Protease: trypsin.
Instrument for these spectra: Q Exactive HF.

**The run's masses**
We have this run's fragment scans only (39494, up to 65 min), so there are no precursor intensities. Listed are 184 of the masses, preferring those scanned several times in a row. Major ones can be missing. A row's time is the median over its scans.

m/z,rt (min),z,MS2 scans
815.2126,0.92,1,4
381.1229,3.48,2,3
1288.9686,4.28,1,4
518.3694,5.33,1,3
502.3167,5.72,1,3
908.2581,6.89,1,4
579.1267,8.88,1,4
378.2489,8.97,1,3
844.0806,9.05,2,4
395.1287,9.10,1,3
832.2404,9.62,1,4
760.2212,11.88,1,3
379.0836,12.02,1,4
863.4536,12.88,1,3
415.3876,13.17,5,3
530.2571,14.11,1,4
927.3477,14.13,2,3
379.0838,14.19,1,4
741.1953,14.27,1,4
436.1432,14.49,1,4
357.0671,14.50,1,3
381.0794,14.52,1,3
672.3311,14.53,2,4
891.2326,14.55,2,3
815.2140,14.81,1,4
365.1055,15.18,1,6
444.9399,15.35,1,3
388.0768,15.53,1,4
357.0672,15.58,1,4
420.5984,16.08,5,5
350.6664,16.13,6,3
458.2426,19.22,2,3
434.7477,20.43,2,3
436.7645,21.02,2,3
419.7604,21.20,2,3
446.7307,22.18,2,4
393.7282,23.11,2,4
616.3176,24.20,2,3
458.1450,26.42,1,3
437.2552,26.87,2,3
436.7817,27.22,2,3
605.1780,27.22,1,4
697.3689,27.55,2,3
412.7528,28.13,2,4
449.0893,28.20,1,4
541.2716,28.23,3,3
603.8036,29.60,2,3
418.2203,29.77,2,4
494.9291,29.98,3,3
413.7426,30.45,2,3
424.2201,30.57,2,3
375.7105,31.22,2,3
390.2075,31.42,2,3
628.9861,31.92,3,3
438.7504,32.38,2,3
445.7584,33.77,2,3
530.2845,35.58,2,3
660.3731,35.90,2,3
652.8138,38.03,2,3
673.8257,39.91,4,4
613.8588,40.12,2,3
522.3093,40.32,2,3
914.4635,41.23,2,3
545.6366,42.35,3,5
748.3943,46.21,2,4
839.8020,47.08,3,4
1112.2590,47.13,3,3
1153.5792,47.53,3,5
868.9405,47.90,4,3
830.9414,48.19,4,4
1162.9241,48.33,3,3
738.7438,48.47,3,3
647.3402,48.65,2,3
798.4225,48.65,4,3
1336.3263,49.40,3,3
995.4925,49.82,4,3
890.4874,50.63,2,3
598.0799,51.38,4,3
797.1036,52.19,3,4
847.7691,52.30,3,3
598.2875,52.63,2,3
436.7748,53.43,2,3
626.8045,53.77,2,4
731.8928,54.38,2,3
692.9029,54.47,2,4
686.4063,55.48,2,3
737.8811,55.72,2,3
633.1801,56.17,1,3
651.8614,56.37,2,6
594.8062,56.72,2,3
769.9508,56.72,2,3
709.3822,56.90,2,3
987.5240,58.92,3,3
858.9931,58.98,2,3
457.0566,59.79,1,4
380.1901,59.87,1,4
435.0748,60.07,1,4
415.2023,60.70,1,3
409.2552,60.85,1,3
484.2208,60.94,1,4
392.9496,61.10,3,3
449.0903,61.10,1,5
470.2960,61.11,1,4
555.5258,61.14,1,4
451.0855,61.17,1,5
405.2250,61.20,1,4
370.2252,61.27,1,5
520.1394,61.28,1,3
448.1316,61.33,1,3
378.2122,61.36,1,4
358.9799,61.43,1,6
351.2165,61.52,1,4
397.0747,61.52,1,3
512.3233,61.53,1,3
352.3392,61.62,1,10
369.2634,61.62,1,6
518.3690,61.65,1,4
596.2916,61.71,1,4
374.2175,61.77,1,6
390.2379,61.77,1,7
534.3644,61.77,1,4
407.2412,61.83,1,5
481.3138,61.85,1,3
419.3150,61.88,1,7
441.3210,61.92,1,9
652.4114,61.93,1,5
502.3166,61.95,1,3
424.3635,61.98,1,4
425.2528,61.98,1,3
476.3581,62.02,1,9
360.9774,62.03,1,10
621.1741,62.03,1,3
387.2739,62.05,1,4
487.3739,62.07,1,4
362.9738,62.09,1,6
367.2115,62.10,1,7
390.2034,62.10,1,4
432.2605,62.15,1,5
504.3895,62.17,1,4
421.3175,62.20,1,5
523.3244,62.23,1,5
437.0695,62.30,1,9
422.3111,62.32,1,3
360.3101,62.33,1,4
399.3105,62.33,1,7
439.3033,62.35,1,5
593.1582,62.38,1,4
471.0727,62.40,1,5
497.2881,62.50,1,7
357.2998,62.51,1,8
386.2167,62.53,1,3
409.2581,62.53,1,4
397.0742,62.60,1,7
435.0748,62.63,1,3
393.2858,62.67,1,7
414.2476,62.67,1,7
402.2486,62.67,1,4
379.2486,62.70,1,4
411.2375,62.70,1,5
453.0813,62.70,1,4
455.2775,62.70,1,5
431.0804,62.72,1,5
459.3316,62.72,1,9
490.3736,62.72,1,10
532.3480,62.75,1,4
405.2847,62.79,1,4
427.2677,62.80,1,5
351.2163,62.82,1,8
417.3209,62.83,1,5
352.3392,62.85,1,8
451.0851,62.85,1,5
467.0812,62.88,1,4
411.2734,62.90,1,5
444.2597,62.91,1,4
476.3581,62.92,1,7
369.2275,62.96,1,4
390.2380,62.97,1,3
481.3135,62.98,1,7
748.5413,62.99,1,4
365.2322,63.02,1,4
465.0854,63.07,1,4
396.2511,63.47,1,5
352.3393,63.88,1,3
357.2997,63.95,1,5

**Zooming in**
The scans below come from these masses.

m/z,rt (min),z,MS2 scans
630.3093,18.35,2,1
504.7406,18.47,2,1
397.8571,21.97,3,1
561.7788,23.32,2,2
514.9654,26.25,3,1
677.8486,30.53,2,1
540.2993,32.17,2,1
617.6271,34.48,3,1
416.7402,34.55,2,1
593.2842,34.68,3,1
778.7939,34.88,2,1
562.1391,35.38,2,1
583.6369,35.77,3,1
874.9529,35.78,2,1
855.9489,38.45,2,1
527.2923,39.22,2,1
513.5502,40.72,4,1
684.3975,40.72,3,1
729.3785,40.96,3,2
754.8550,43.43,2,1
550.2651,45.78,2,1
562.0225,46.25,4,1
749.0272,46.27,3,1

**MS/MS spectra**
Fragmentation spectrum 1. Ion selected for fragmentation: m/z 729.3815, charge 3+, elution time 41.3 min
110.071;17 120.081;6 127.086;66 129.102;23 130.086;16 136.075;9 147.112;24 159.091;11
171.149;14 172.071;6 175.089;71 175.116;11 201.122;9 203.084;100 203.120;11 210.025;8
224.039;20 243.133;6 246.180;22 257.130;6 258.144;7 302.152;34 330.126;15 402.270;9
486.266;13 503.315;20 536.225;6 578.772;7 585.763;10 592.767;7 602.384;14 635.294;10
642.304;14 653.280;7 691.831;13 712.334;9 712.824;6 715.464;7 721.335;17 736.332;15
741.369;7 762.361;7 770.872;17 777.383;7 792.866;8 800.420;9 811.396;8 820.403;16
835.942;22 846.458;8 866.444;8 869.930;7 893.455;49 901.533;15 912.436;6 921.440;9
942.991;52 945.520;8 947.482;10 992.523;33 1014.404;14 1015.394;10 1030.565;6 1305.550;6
Marked peaks:
- y1 +K, 147.112
- y2 +V, 246.180
- y4 +GV, 402.270
- y5 +T, 503.315
- y6 +V, 602.384
- y7 +I, 715.464
- y9 +GE, 901.533
- y10 +E, 1030.565
- y14^2, 800.420
- y15^2 +A, 835.942
- y16^2 +D, 893.455
- y17^2 +V, 942.991
- y18^2 +V, 992.523
- b2 +AM, 203.084
- b3 +V, 302.152
- b10^2, 578.772
- b13^2 +EGE, 736.332
- b14^2 +I, 792.866
- b17^2 +VTG, 921.440
- y1-18, 129.102
- y1-17, 130.086
- b17-18^2, 912.436
- a2, 175.089
- VT internal, 201.122
- EI internal, 243.133
- VTG internal, 258.144
- imm(H), 110.071
- imm(F), 120.081
Proposed peptide: AMVVDAFREHEGEIVTGVVK
Posterior probability: 99%

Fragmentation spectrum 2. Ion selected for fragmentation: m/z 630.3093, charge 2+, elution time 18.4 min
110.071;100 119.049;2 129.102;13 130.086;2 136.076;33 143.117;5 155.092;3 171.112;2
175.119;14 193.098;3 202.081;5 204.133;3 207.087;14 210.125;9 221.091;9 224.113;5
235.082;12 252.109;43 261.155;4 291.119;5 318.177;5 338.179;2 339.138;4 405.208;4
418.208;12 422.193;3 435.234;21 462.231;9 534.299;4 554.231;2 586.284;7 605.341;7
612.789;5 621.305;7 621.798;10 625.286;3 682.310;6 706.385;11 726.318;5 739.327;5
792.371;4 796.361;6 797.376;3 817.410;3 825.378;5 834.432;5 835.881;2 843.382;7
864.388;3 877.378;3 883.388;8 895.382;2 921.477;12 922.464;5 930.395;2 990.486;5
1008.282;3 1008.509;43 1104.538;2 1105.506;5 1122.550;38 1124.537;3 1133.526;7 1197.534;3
Marked peaks:
- y1 +R, 175.119
- y2 +Y, 338.179
- y3 +P, 435.234
- y4 +V, 534.299
- y5 +A, 605.341
- y6 +T, 706.385
- y8 +SQ, 921.477
- y9 +S, 1008.509
- y10 +N, 1122.550
- b2 +HN, 252.109
- b3 +S, 339.138
- b5 +SQ, 554.231
- b7 +TA, 726.318
- b8 +V, 825.378
- y3-17, 418.208
- y7-17, 817.410
- y10-18, 1104.538
- b2-17, 235.082
- a2, 224.113
- precursor-18^2, 621.305
- precursor-17^2, 621.798
- AV-28 internal, 143.117
- AV internal, 171.112
- NS internal, 202.081
- imm(H), 110.071
- imm(Y), 136.076
Proposed peptide: HNSSQTAVPYR
Posterior probability: 99%

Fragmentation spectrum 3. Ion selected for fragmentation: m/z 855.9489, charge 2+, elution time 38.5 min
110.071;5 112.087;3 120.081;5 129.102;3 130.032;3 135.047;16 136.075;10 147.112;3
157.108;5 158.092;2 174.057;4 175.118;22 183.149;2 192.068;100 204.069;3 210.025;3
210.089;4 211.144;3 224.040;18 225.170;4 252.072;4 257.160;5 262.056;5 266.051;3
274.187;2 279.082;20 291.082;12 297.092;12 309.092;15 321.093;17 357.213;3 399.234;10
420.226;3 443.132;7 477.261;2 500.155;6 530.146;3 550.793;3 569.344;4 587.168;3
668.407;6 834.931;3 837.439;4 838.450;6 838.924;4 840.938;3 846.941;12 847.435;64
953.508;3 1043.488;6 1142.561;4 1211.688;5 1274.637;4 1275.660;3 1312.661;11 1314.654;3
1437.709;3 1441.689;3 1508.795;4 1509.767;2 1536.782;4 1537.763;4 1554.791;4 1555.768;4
Marked peaks:
- y1 +R, 175.118
- y2 +V, 274.187
- y9, 1043.488
- y10 +V, 1142.561
- y12 +GI, 1312.661
- y13 +E, 1441.689
- y14 +I, 1554.791
- b3 +RIE, 399.234
- b5 +GI, 569.344
- b6 +V, 668.407
- b9 +GNN, 953.508
- b9^2, 477.261
- b10^2 +F, 550.793
- b12 +SS, 1274.637
- b13 +Y, 1437.709
- b14 +V, 1536.782
- y1-18, 157.108
- y1-17, 158.092
- y2-17, 257.160
- y3-17, 420.226
- y14-17, 1537.763
- precursor-18^2, 846.941
- precursor-17^2, 847.435
- imm(R-17), 112.087
- imm(F), 120.081
- imm(Y), 136.075
Proposed peptide: RIEGIVGNNFSSYVR
Posterior probability: 65%
Alternatives: RLEGIVGNNFSSYVR, 30%

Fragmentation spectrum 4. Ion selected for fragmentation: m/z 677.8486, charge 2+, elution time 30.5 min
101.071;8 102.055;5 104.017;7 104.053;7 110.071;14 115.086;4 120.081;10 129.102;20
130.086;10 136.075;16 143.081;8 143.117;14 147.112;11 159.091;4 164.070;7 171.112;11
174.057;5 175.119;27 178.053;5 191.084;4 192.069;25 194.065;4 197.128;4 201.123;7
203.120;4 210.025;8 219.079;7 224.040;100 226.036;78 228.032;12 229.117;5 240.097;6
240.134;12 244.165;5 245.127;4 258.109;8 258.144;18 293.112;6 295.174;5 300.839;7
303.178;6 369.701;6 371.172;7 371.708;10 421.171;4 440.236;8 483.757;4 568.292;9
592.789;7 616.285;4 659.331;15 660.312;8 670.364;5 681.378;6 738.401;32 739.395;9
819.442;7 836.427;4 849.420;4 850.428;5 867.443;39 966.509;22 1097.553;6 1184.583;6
Marked peaks:
- y1 +R, 175.119
- y2 +Q, 303.178
- y3 +H, 440.236
- y4 +Q, 568.292
- y5 +L, 681.378
- y6 +G, 738.401
- y6^2, 369.701
- y7 +E, 867.443
- y8 +V, 966.509
- y8^2, 483.757
- y9 +M, 1097.553
- y10 +S, 1184.583
- y10^2, 592.789
- b2 +GL, 171.112
- b3 +S, 258.144
- b3-18, 240.134
- b4-18, 371.172
- a2, 143.117
- imm(Q), 101.071
- imm(E), 102.055
- imm(M), 104.053
- imm(H), 110.071
Proposed peptide: GLSMVEGLQHQR
Posterior probability: 99%

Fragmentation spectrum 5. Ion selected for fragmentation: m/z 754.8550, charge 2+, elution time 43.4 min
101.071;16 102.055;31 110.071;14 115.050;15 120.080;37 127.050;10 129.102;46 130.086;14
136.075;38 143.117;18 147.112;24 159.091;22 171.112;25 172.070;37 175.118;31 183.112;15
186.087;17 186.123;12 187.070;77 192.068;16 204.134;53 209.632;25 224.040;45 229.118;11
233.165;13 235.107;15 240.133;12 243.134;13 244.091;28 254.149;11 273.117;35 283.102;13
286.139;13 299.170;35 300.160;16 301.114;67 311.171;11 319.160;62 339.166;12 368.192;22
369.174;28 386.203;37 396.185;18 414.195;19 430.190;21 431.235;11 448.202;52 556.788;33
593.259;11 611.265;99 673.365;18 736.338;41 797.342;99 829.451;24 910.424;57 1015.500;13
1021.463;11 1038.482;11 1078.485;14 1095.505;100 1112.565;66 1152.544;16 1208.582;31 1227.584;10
Marked peaks:
- y1 +K, 147.112
- y2 +G, 204.134
- y3 +D, 319.160
- y4 +E, 448.202
- y5 +Y, 611.265
- y6 +W, 797.342
- y7 +L, 910.424
- y8 +Q, 1038.482
- y9 +G, 1095.505
- y10 +L, 1208.582
- b2 +GG, 115.050
- b3 +G, 172.070
- b4 +E, 301.114
- b5 +L, 414.195
- y1-18, 129.102
- y1-17, 130.086
- y2-18, 186.123
- y4-18, 430.190
- y5-18, 593.259
- y8-17, 1021.463
- y9-17, 1078.485
- b4-18, 283.102
- b5-18, 396.185
- a4, 273.117
- a5, 386.203
- LG-28 internal, 143.117
- LG internal, 171.112
- GQ internal, 186.087
- GE internal, 187.070
- EL internal, 243.134
- GGE internal, 244.091
- LGQ internal, 299.170
- imm(Q), 101.071
- imm(E), 102.055
- imm(Y), 136.075
- imm(W), 159.091
Proposed peptide: GGGELGQLWYEDGK
Posterior probability: 99%

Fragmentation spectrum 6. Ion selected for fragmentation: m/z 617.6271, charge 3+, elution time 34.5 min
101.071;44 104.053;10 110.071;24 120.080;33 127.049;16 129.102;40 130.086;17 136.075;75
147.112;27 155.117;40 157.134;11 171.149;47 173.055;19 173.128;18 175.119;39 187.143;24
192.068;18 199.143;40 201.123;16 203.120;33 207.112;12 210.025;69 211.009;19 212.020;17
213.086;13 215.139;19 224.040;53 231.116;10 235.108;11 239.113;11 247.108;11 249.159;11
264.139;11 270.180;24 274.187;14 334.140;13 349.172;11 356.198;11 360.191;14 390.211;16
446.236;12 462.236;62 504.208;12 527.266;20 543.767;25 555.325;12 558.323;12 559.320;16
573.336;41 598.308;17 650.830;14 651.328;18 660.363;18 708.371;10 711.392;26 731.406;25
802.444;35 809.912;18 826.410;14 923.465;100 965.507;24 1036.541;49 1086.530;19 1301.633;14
Marked peaks:
- y1 +R, 175.119
- y3 +SQ, 390.211
- y4 +H, 527.266
- y4^2, 264.139
- y5 +A, 598.308
- y6 +L, 711.392
- y6^2, 356.198
- y7 +D, 826.410
- y8 +P, 923.465
- y8^2, 462.236
- y9 +Y, 1086.530
- y9^2, 543.767
- y11^2 +TL, 650.830
- b2 +GD, 173.055
- imm(Q), 101.071
- imm(H), 110.071
- imm(Y), 136.075
- y11^2 isotope, 651.328
Proposed peptide: GDQSYTLYPDLAHSQR
Posterior probability: 99%
Likely interfering peptide: VVAYAATLAEAR (2+), giving b2 199.143, b3 270.180, y4 446.236, y5 559.320, y6 660.363, y7 731.406, y8 802.444, y9 965.507, y10 1036.541

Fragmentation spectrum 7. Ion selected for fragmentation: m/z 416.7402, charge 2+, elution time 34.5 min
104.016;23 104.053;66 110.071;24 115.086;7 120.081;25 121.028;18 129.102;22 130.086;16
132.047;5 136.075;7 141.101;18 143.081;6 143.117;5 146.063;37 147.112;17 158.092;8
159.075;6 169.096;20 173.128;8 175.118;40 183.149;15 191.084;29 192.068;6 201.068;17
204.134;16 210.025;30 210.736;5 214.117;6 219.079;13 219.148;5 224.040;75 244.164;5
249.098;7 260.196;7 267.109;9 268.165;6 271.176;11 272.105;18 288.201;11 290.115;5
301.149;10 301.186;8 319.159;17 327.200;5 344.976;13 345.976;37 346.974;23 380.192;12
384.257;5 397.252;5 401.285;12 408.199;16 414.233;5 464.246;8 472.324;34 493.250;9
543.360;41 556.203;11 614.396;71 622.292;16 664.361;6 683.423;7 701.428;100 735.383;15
Marked peaks:
- y1 +R, 175.118
- y2 +L, 288.201
- y3 +L, 401.285
- y4 +A, 472.324
- y5 +A, 543.360
- y6 +A, 614.396
- b2 +M[+15.9949]A, 219.079
- b3 +A, 290.115
- y1-17, 158.092
- y2-17, 271.176
- y3-17, 384.257
- b2-18, 201.068
- b3-18, 272.105
- a2, 191.084
- AAA internal, 214.117
- AAAL internal, 327.200
- imm(M), 104.053
Proposed peptide: M[+15.9949]AAAALLR
Posterior probability: 95%

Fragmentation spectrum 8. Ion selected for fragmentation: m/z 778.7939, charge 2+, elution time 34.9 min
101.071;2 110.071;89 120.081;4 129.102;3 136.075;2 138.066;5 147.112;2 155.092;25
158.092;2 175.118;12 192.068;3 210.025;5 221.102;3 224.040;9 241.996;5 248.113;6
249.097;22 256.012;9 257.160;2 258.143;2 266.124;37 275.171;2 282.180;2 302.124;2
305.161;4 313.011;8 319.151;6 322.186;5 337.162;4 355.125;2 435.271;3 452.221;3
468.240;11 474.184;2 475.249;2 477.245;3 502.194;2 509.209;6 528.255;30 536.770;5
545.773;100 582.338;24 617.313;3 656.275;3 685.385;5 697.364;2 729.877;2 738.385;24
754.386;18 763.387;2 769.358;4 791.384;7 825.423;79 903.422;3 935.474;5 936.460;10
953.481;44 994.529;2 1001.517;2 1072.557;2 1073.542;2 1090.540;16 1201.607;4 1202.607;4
Marked peaks: none made
Proposed peptide: no reliable match

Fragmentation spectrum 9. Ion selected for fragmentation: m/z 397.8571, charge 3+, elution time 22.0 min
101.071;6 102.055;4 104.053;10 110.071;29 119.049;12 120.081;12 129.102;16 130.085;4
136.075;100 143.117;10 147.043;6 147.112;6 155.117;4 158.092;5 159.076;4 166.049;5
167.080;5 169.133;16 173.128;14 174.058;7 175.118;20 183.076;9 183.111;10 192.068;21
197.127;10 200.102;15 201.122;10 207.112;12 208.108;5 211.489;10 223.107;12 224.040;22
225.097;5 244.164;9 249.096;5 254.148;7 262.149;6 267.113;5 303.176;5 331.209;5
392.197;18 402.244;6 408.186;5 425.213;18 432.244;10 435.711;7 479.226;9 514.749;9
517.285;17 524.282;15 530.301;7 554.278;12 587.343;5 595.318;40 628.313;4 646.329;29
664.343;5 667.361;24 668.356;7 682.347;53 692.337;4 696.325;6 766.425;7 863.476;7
Marked peaks: none made
Proposed peptide: unidentified

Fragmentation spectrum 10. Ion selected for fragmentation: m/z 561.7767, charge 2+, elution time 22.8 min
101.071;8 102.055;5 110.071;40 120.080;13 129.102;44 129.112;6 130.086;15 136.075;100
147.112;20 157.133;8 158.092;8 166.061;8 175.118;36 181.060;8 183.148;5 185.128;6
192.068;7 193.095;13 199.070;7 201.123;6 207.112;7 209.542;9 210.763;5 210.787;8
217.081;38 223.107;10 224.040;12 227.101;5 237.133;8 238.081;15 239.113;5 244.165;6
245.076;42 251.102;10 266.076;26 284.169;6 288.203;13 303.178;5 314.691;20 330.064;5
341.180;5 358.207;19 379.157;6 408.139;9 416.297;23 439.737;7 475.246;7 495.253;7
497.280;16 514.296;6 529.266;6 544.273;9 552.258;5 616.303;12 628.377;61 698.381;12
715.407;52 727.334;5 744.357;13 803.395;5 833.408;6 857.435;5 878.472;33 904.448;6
Marked peaks:
- y1 +R, 175.118
- y2 +L, 288.203
- y3 +K, 416.297
- y5 +PD, 628.377
- y5^2, 314.691
- y6 +S, 715.407
- y6^2, 358.207
- y7 +Y, 878.472
- y7^2, 439.737
- b2 +DE, 245.076
- b3 +Y, 408.139
- y1-17, 158.092
- y4-17, 514.296
- y6-17, 698.381
- y8-18^2, 495.253
- a2, 217.081
- YS-28 internal, 223.107
- YS internal, 251.102
- PDK internal, 341.180
- imm(E), 102.055
- imm(R), 129.112
- imm(Y), 136.075
Proposed peptide: DEYSPDKLR
Posterior probability: 99%

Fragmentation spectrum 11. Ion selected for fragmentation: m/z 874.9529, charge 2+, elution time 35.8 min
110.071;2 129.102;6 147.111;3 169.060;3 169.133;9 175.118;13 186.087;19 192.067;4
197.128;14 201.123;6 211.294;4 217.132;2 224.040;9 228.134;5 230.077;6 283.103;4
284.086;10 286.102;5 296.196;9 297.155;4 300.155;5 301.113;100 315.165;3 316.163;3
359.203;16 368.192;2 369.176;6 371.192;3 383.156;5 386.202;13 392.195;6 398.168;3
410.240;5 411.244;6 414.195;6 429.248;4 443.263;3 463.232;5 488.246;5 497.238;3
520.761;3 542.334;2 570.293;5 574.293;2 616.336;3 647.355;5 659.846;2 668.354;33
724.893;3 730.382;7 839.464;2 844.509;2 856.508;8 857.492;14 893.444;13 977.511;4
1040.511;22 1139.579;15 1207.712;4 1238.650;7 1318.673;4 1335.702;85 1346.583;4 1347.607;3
Marked peaks:
- y1 +R, 175.118
- y3 +PS, 359.203
- y4 +E, 488.246
- y5 +K, 616.336
- y6 +N, 730.382
- y7 +Y, 893.444
- y8 +F, 1040.511
- y8^2, 520.761
- y9 +V, 1139.579
- y9^2, 570.293
- y10 +V, 1238.650
- y11 +P, 1335.702
- y11^2, 668.354
- y12^2 +I, 724.893
- b2 +AN, 186.087
- b3 +D, 301.113
- b4 +I, 414.195
- y11-17, 1318.673
- y11-17^2, 659.846
- b2-17, 169.060
- b3-18, 283.103
- b3-17, 284.086
- a4, 386.202
- PV-28 internal, 169.133
- PV internal, 197.128
- ND internal, 230.077
- PVV internal, 296.196
- PVVF internal, 443.263
Proposed peptide: ANDIPVVFYNKEPSR
Posterior probability: 99%

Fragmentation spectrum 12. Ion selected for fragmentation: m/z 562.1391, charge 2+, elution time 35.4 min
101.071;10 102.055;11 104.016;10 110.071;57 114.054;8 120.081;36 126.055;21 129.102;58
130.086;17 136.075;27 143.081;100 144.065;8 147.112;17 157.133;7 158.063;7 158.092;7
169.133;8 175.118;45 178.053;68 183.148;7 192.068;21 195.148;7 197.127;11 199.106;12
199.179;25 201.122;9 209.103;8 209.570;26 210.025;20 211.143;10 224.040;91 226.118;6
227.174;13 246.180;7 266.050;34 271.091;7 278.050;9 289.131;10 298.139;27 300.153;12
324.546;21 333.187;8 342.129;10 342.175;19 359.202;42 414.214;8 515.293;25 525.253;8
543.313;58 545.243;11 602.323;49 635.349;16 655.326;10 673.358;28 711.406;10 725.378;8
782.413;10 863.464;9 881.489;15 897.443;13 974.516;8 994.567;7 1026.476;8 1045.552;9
Marked peaks: none made
Proposed peptide: unidentified

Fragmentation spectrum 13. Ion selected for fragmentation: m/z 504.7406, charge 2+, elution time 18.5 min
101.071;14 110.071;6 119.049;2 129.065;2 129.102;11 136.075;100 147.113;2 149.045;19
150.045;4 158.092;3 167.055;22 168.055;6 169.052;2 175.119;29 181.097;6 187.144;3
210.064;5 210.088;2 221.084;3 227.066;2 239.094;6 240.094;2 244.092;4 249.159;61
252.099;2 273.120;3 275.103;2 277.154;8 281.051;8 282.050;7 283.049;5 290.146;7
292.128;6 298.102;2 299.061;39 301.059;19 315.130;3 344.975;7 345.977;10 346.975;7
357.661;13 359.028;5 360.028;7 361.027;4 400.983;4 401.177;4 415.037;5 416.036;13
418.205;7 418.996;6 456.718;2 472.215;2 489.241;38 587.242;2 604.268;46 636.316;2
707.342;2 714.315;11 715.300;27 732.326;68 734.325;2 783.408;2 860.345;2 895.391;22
Marked peaks:
- y1 +R, 175.119
- y2 +D, 290.146
- y3 +Q, 418.205
- y4 +A, 489.241
- y5 +D, 604.268
- y6 +Q, 732.326
- y7 +Y, 895.391
- b2 +LY, 277.154
- y1-17, 158.092
- y2-17, 273.120
- y3-17, 401.177
- y4-17, 472.215
- y5-17, 587.242
- y6-18, 714.315
- y6-17, 715.300
- y6-18^2, 357.661
- a2, 249.159
- QD internal, 244.092
- YQ internal, 292.128
- QDA internal, 315.130
- imm(Q), 101.071
- imm(Y), 136.075
Proposed peptide: LYQDAQDR
Posterior probability: 99%

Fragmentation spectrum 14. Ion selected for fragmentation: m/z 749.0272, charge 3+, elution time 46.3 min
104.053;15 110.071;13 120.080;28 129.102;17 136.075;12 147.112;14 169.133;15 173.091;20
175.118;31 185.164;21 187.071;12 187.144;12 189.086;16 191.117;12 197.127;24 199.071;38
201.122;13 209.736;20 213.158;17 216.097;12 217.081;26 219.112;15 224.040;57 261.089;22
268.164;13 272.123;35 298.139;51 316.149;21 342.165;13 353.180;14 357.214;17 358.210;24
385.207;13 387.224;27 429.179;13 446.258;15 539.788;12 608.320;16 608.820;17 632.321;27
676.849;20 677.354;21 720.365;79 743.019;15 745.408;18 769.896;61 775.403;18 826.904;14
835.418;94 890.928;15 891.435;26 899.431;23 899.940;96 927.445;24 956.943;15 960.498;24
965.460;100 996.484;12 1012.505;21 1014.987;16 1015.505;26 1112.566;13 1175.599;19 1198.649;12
Marked peaks:
- y1 +R, 175.118
- y6, 775.403
- y8^2 +FR, 539.788
- y9^2 +H, 608.320
- y10^2 +H, 676.849
- y11^2 +S, 720.365
- y12^2 +V, 769.896
- y13^2 +M, 835.418
- y14^2 +E, 899.940
- y15^2 +M, 965.460
- y16^2 +V, 1014.987
- b2 +ES, 217.081
- b3 +V, 316.149
- y13-17^2, 826.904
- y14-18^2, 890.928
- y14-17^2, 891.435
- y15-17^2, 956.943
- b2-18, 199.071
- b3-18, 298.139
- b4-18, 429.179
- a2, 189.086
- precursor-18^3, 743.019
- ME internal, 261.089
- imm(M), 104.053
- imm(H), 110.071
- imm(F), 120.080
- y9^2 isotope, 608.820
- y10^2 isotope, 677.354
Proposed peptide: ESVMEMVSHHFRPEFINR
Posterior probability: 99%
Likely interfering peptide: TAASSAGGVIGSLSQSQLADIGEK (3+), giving y1 147.112, b2 173.091, y4 446.258, y6 632.321, y7 745.408, y9 960.498

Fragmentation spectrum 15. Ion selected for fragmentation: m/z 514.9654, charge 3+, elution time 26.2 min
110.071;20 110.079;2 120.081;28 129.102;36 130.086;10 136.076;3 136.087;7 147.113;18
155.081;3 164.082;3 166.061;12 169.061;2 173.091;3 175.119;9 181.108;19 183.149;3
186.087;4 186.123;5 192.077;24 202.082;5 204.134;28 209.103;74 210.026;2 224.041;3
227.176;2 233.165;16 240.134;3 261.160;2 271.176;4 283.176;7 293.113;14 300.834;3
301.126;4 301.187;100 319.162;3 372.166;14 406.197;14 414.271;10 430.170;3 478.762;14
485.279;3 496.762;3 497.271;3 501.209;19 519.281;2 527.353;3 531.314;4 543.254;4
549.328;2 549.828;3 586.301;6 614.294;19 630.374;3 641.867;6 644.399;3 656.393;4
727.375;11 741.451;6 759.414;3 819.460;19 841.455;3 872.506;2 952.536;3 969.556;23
Marked peaks:
- y1 +K, 147.113
- y5, 630.374
- y6 +E, 759.414
- y7 +I, 872.506
- y8 +P, 969.556
- y8^2, 485.279
- y9^2 +K, 549.328
- y11^2 +GQ, 641.867
- b2 +FI, 261.160
- y1-18, 129.102
- y1-17, 130.086
- y8-17, 952.536
- a2, 233.165
- imm(F), 120.081
- y9^2 isotope, 549.828
Proposed peptide: FIGQKPIEMRPVK
Posterior probability: 98%
Likely interfering peptide: AHYEILPGK (2+), giving y2 204.134, b2 209.103, y3 301.187, b3 372.166, y4 414.271, b4 501.209, y5 527.353, b5 614.294, y6 656.393, b6 727.375, y7 819.460

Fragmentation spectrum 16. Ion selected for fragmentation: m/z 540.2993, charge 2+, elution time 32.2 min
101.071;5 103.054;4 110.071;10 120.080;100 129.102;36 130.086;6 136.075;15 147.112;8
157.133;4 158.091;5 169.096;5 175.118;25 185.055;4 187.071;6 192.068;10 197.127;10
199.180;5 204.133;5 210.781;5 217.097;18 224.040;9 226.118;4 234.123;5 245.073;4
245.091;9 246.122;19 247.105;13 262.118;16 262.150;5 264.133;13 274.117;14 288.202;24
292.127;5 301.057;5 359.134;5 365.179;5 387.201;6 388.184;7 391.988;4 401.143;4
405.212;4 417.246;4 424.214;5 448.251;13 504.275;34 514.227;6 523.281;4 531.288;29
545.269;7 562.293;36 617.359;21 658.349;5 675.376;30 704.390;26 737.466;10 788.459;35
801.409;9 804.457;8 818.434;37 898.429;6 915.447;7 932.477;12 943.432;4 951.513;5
Marked peaks:
- y1 +R, 175.118
- y2 +S, 262.150
- y4 +SV, 448.251
- y5 +N, 562.293
- y6 +L, 675.376
- y7 +L, 788.459
- y8 +Y, 951.513
- b2 +QY, 292.127
- b3 +L, 405.212
- b7, 818.434
- y1-17, 158.091
- y5-17, 545.269
- y6-17, 658.349
- b2-18, 274.117
- b3-18, 387.201
- b3-17, 388.184
- b7-17, 801.409
- a1, 101.071
- a2, 264.133
- precursor-18^2, 531.288
- imm(Y), 136.075
Proposed peptide: QYLLNSVSR
Posterior probability: 90%
Likely interfering peptide: FNNSLSELR (2+), giving b2 262.118, y2 288.202, y3 417.246, y4 504.275, y5 617.359, y6 704.390, y8 932.477

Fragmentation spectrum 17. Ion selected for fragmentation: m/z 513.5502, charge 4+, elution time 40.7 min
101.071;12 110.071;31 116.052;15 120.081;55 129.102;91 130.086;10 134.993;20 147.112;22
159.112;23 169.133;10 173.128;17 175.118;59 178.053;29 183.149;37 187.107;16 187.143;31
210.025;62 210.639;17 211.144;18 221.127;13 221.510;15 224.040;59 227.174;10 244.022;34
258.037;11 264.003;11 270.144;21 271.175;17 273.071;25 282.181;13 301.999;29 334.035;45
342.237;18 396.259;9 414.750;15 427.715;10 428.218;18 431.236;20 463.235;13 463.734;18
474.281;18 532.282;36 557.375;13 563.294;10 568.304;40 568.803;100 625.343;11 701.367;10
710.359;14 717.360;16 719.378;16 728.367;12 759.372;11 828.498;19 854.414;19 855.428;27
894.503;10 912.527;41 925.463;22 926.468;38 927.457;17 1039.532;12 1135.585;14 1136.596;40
Marked peaks:
- y1 +R, 175.118
- y4 +GQA, 431.236
- y5 +T, 532.282
- y9, 912.527
- b7, 728.367
- y9-18, 894.503
- b6-18, 563.294
- b7-18, 710.359
- imm(Q), 101.071
- imm(H), 110.071
- imm(F), 120.081
Proposed peptide: AAHTVTFIGLKPGLLTGQAR
Posterior probability: 90%

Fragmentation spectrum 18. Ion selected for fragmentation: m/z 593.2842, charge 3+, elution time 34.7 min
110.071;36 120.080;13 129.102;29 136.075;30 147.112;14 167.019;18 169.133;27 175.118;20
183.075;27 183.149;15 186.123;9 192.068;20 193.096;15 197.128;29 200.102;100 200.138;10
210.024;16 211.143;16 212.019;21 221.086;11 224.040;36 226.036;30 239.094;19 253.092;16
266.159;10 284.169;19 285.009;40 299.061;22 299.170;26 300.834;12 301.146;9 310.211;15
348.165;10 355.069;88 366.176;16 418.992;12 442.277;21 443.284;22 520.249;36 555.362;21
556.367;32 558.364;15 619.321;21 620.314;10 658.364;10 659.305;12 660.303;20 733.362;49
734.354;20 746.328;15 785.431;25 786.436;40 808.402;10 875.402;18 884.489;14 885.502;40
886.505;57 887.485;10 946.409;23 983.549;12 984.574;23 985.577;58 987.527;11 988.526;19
Marked peaks:
- y1 +K, 147.112
- y2 +H, 284.169
- y6, 746.328
- y8 +AE, 946.409
- b2 +HD, 253.092
- b3 +L, 366.176
- b5 +PG, 520.249
- b6 +V, 619.321
- b7 +N, 733.362
- y1-18, 129.102
- y2-18, 266.159
- b3-18, 348.165
- imm(H), 110.071
Proposed peptide: HDLPGVNVAEMEAMHK
Posterior probability: 99%

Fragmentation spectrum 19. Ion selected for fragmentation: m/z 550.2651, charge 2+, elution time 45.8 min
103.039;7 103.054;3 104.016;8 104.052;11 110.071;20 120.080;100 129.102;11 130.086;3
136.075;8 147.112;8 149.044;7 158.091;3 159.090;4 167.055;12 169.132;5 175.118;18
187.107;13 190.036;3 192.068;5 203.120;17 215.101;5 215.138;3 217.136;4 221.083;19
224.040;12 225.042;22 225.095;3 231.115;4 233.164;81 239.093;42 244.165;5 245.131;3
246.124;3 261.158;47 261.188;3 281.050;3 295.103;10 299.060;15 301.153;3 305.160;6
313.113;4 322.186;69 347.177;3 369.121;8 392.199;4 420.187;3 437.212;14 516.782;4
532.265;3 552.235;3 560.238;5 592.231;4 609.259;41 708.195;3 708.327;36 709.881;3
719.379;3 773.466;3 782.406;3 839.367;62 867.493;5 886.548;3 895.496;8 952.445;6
Marked peaks:
- y1 +R, 175.118
- y2 +F, 322.186
- y3 +D, 437.212
- y4 +D, 552.235
- y5 +G, 609.259
- y6 +V, 708.327
- y7 +M, 839.367
- y7^2, 420.187
- y8 +L, 952.445
- b2 +FL, 261.158
- b3 +M, 392.199
- y1-17, 158.091
- y2-17, 305.160
- y5-17, 592.231
- a2, 233.164
- MV-28 internal, 203.120
- LM-28 internal, 217.136
- MV internal, 231.115
- LM internal, 245.131
- imm(M), 104.052
- imm(F), 120.080
Proposed peptide: FLMVGDDFR
Posterior probability: 99%

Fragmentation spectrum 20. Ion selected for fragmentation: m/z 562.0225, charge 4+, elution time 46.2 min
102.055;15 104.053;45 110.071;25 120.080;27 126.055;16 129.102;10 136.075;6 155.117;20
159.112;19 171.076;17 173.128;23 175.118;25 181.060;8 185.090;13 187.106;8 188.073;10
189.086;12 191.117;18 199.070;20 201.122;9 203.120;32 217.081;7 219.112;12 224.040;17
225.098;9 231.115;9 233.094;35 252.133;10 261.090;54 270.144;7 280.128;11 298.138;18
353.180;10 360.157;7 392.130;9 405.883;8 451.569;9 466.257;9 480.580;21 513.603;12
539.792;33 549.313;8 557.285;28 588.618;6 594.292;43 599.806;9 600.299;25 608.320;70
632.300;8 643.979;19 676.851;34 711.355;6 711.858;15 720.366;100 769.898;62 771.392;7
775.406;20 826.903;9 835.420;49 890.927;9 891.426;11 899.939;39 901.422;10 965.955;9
Same neutral mass as scan 14, at another charge and at about the same time. The peaks in common include scan 14's y6, y8^2, y9^2, y10^2, y11^2, y12^2, y13^2 and y14^2.
Marked peaks:
- y1 +R, 175.118
- y4 +FIN, 549.313
- y6 +PE, 775.406
- y7^2 +R, 466.257
- y8^2 +F, 539.792
- y9^2 +H, 608.320
- y9^3, 405.883
- y10^2 +H, 676.851
- y10^3, 451.569
- y11^2 +S, 720.366
- y11^3, 480.580
- y12^2 +V, 769.898
- y12^3, 513.603
- y13^2 +M, 835.420
- y13^3, 557.285
- y14^2 +E, 899.939
- y14^3, 600.299
- y15^3 +M, 643.979
- b2 +ES, 217.081
- y9-17^2, 599.806
- y11-18^2, 711.355
- y11-17^2, 711.858
- y13-17^2, 826.903
- y14-17^2, 891.426
- b2-18, 199.070
- b3-18, 298.138
- a1, 102.055
- a2, 189.086
- SV-28 internal, 159.112
- SV internal, 187.106
- VM-28 internal, 203.120
- SH internal, 225.098
- VM internal, 231.115
- ME-28 internal, 233.094
- ME internal, 261.090
- VME internal, 360.157
- MEM internal, 392.130
- imm(M), 104.053
- imm(H), 110.071
- imm(F), 120.080
Proposed peptide: ESVMEMVSHHFRPEFINR
Posterior probability: 99%

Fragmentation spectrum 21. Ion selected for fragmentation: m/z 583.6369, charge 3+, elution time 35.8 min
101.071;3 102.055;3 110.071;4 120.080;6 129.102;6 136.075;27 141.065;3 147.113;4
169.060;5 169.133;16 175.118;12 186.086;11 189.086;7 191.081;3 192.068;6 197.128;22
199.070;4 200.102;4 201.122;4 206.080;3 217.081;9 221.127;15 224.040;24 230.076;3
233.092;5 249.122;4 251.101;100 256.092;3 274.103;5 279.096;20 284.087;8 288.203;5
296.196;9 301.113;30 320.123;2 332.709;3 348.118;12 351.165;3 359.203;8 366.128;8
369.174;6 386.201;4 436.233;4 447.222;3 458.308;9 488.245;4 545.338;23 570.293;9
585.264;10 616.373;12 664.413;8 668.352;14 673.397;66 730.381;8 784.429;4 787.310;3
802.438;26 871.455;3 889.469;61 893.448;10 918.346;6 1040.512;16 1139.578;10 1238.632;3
Same neutral mass as scan 11, at another charge and at about the same time. Shared peaks include that scan's y3, y4, y6, y7, y8, y9, y9^2 and y11^2.
Marked peaks:
- y1 +R, 175.118
- y3 +PS, 359.203
- y4 +E, 488.245
- y6 +NK, 730.381
- y7 +Y, 893.448
- y7^2, 447.222
- y8 +F, 1040.512
- y9 +V, 1139.578
- y9^2, 570.293
- y11^2 +PV, 668.352
- b2 +AN, 186.086
- b3 +D, 301.113
- b2-17, 169.060
- b3-17, 284.087
- PVV internal, 296.196
- imm(E), 102.055
- imm(F), 120.080
- imm(Y), 136.075
Proposed peptide: ANDIPVVFYNKEPSR
Posterior probability: 99%
Likely interfering peptide: DYSEGASGLLR (2+), giving b2 279.096, y2 288.203, b3 366.128, y4 458.308, y5 545.338, y6 616.373, y7 673.397, y8 802.438, y9 889.469

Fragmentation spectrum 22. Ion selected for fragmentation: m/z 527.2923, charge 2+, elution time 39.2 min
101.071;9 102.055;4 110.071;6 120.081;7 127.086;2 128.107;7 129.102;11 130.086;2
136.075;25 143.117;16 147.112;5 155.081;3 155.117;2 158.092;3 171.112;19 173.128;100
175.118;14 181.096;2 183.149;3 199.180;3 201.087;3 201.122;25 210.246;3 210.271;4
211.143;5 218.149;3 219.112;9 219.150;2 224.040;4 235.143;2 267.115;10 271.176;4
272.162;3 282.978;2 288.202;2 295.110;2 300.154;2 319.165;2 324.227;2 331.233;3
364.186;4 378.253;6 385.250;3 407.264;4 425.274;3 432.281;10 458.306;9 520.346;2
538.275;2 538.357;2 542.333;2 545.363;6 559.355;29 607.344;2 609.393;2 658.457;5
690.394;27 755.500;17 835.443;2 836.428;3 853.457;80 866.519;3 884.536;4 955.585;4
Marked peaks:
- y1 +R, 175.118
- y2 +I, 288.202
- y4 +GL, 458.306
- y5 +T, 559.355
- y6 +M, 690.394
- y7 +Y, 853.457
- b2 +TV, 201.122
- b3 +Y, 364.186
- y1-17, 158.092
- y2-17, 271.176
- y5-17, 542.333
- y7-18, 835.443
- y7-17, 836.428
- a2, 173.128
- YM-28 internal, 267.115
- TGL internal, 272.162
- YM internal, 295.110
- imm(Y), 136.075
Proposed peptide: TVYMTGLIR
Posterior probability: 99%
Likely interfering peptide: VAEPLITLAK (2+), giving y1 147.112, b2 171.112, y2 218.149, b3 300.154, y3 331.233, y4 432.281, y5 545.363, y7 755.500, y8 884.536, y9 955.585

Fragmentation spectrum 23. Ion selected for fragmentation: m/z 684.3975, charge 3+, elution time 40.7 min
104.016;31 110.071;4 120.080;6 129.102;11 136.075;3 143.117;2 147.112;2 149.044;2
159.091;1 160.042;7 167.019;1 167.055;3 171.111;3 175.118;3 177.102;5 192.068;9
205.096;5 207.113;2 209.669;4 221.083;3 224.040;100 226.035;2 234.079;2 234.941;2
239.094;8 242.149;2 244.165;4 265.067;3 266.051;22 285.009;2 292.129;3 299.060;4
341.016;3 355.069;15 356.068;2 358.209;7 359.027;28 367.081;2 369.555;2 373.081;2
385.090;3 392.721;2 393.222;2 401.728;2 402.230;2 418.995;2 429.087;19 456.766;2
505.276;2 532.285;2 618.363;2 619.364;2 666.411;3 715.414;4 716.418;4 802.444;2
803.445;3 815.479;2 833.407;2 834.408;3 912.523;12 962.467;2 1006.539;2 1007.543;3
Same neutral mass as scan 17, at another charge and at about the same time. Recurring here: that scan's y1, y5 and y9.
Marked peaks:
- y1 +R, 175.118
- y5, 532.285
- y8 +GLL, 815.479
- y9 +P, 912.523
- y9^2, 456.766
- imm(H), 110.071
- imm(F), 120.080
Proposed peptide: AAHTVTFIGLKPGLLTGQAR
Posterior probability: 60%
Alternatives: other, 40%

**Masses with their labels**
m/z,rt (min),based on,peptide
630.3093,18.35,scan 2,HNSSQTAVPYR
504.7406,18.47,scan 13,LYQDAQDR
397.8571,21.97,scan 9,unknown
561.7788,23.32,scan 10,DEYSPDKLR
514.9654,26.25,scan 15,FIGQKPIEMRPVK
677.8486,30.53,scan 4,GLSMVEGLQHQR
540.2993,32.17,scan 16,QYLLNSVSR
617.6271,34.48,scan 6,GDQSYTLYPDLAHSQR
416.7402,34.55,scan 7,M[+15.9949]AAAALLR
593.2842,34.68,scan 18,HDLPGVNVAEMEAMHK
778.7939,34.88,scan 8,unknown
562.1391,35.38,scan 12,unknown
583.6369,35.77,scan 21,ANDIPVVFYNKEPSR
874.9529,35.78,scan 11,ANDIPVVFYNKEPSR
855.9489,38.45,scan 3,RIEGIVGNNFSSYVR (I or L uncertain)
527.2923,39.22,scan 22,TVYMTGLIR
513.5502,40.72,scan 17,AAHTVTFIGLKPGLLTGQAR
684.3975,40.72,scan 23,AAHTVTFIGLKPGLLTGQAR (uncertain)
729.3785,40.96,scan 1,AMVVDAFREHEGEIVTGVVK
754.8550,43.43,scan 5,GGGELGQLWYEDGK
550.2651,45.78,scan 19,FLMVGDDFR
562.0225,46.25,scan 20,ESVMEMVSHHFRPEFINR
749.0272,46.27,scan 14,ESVMEMVSHHFRPEFINR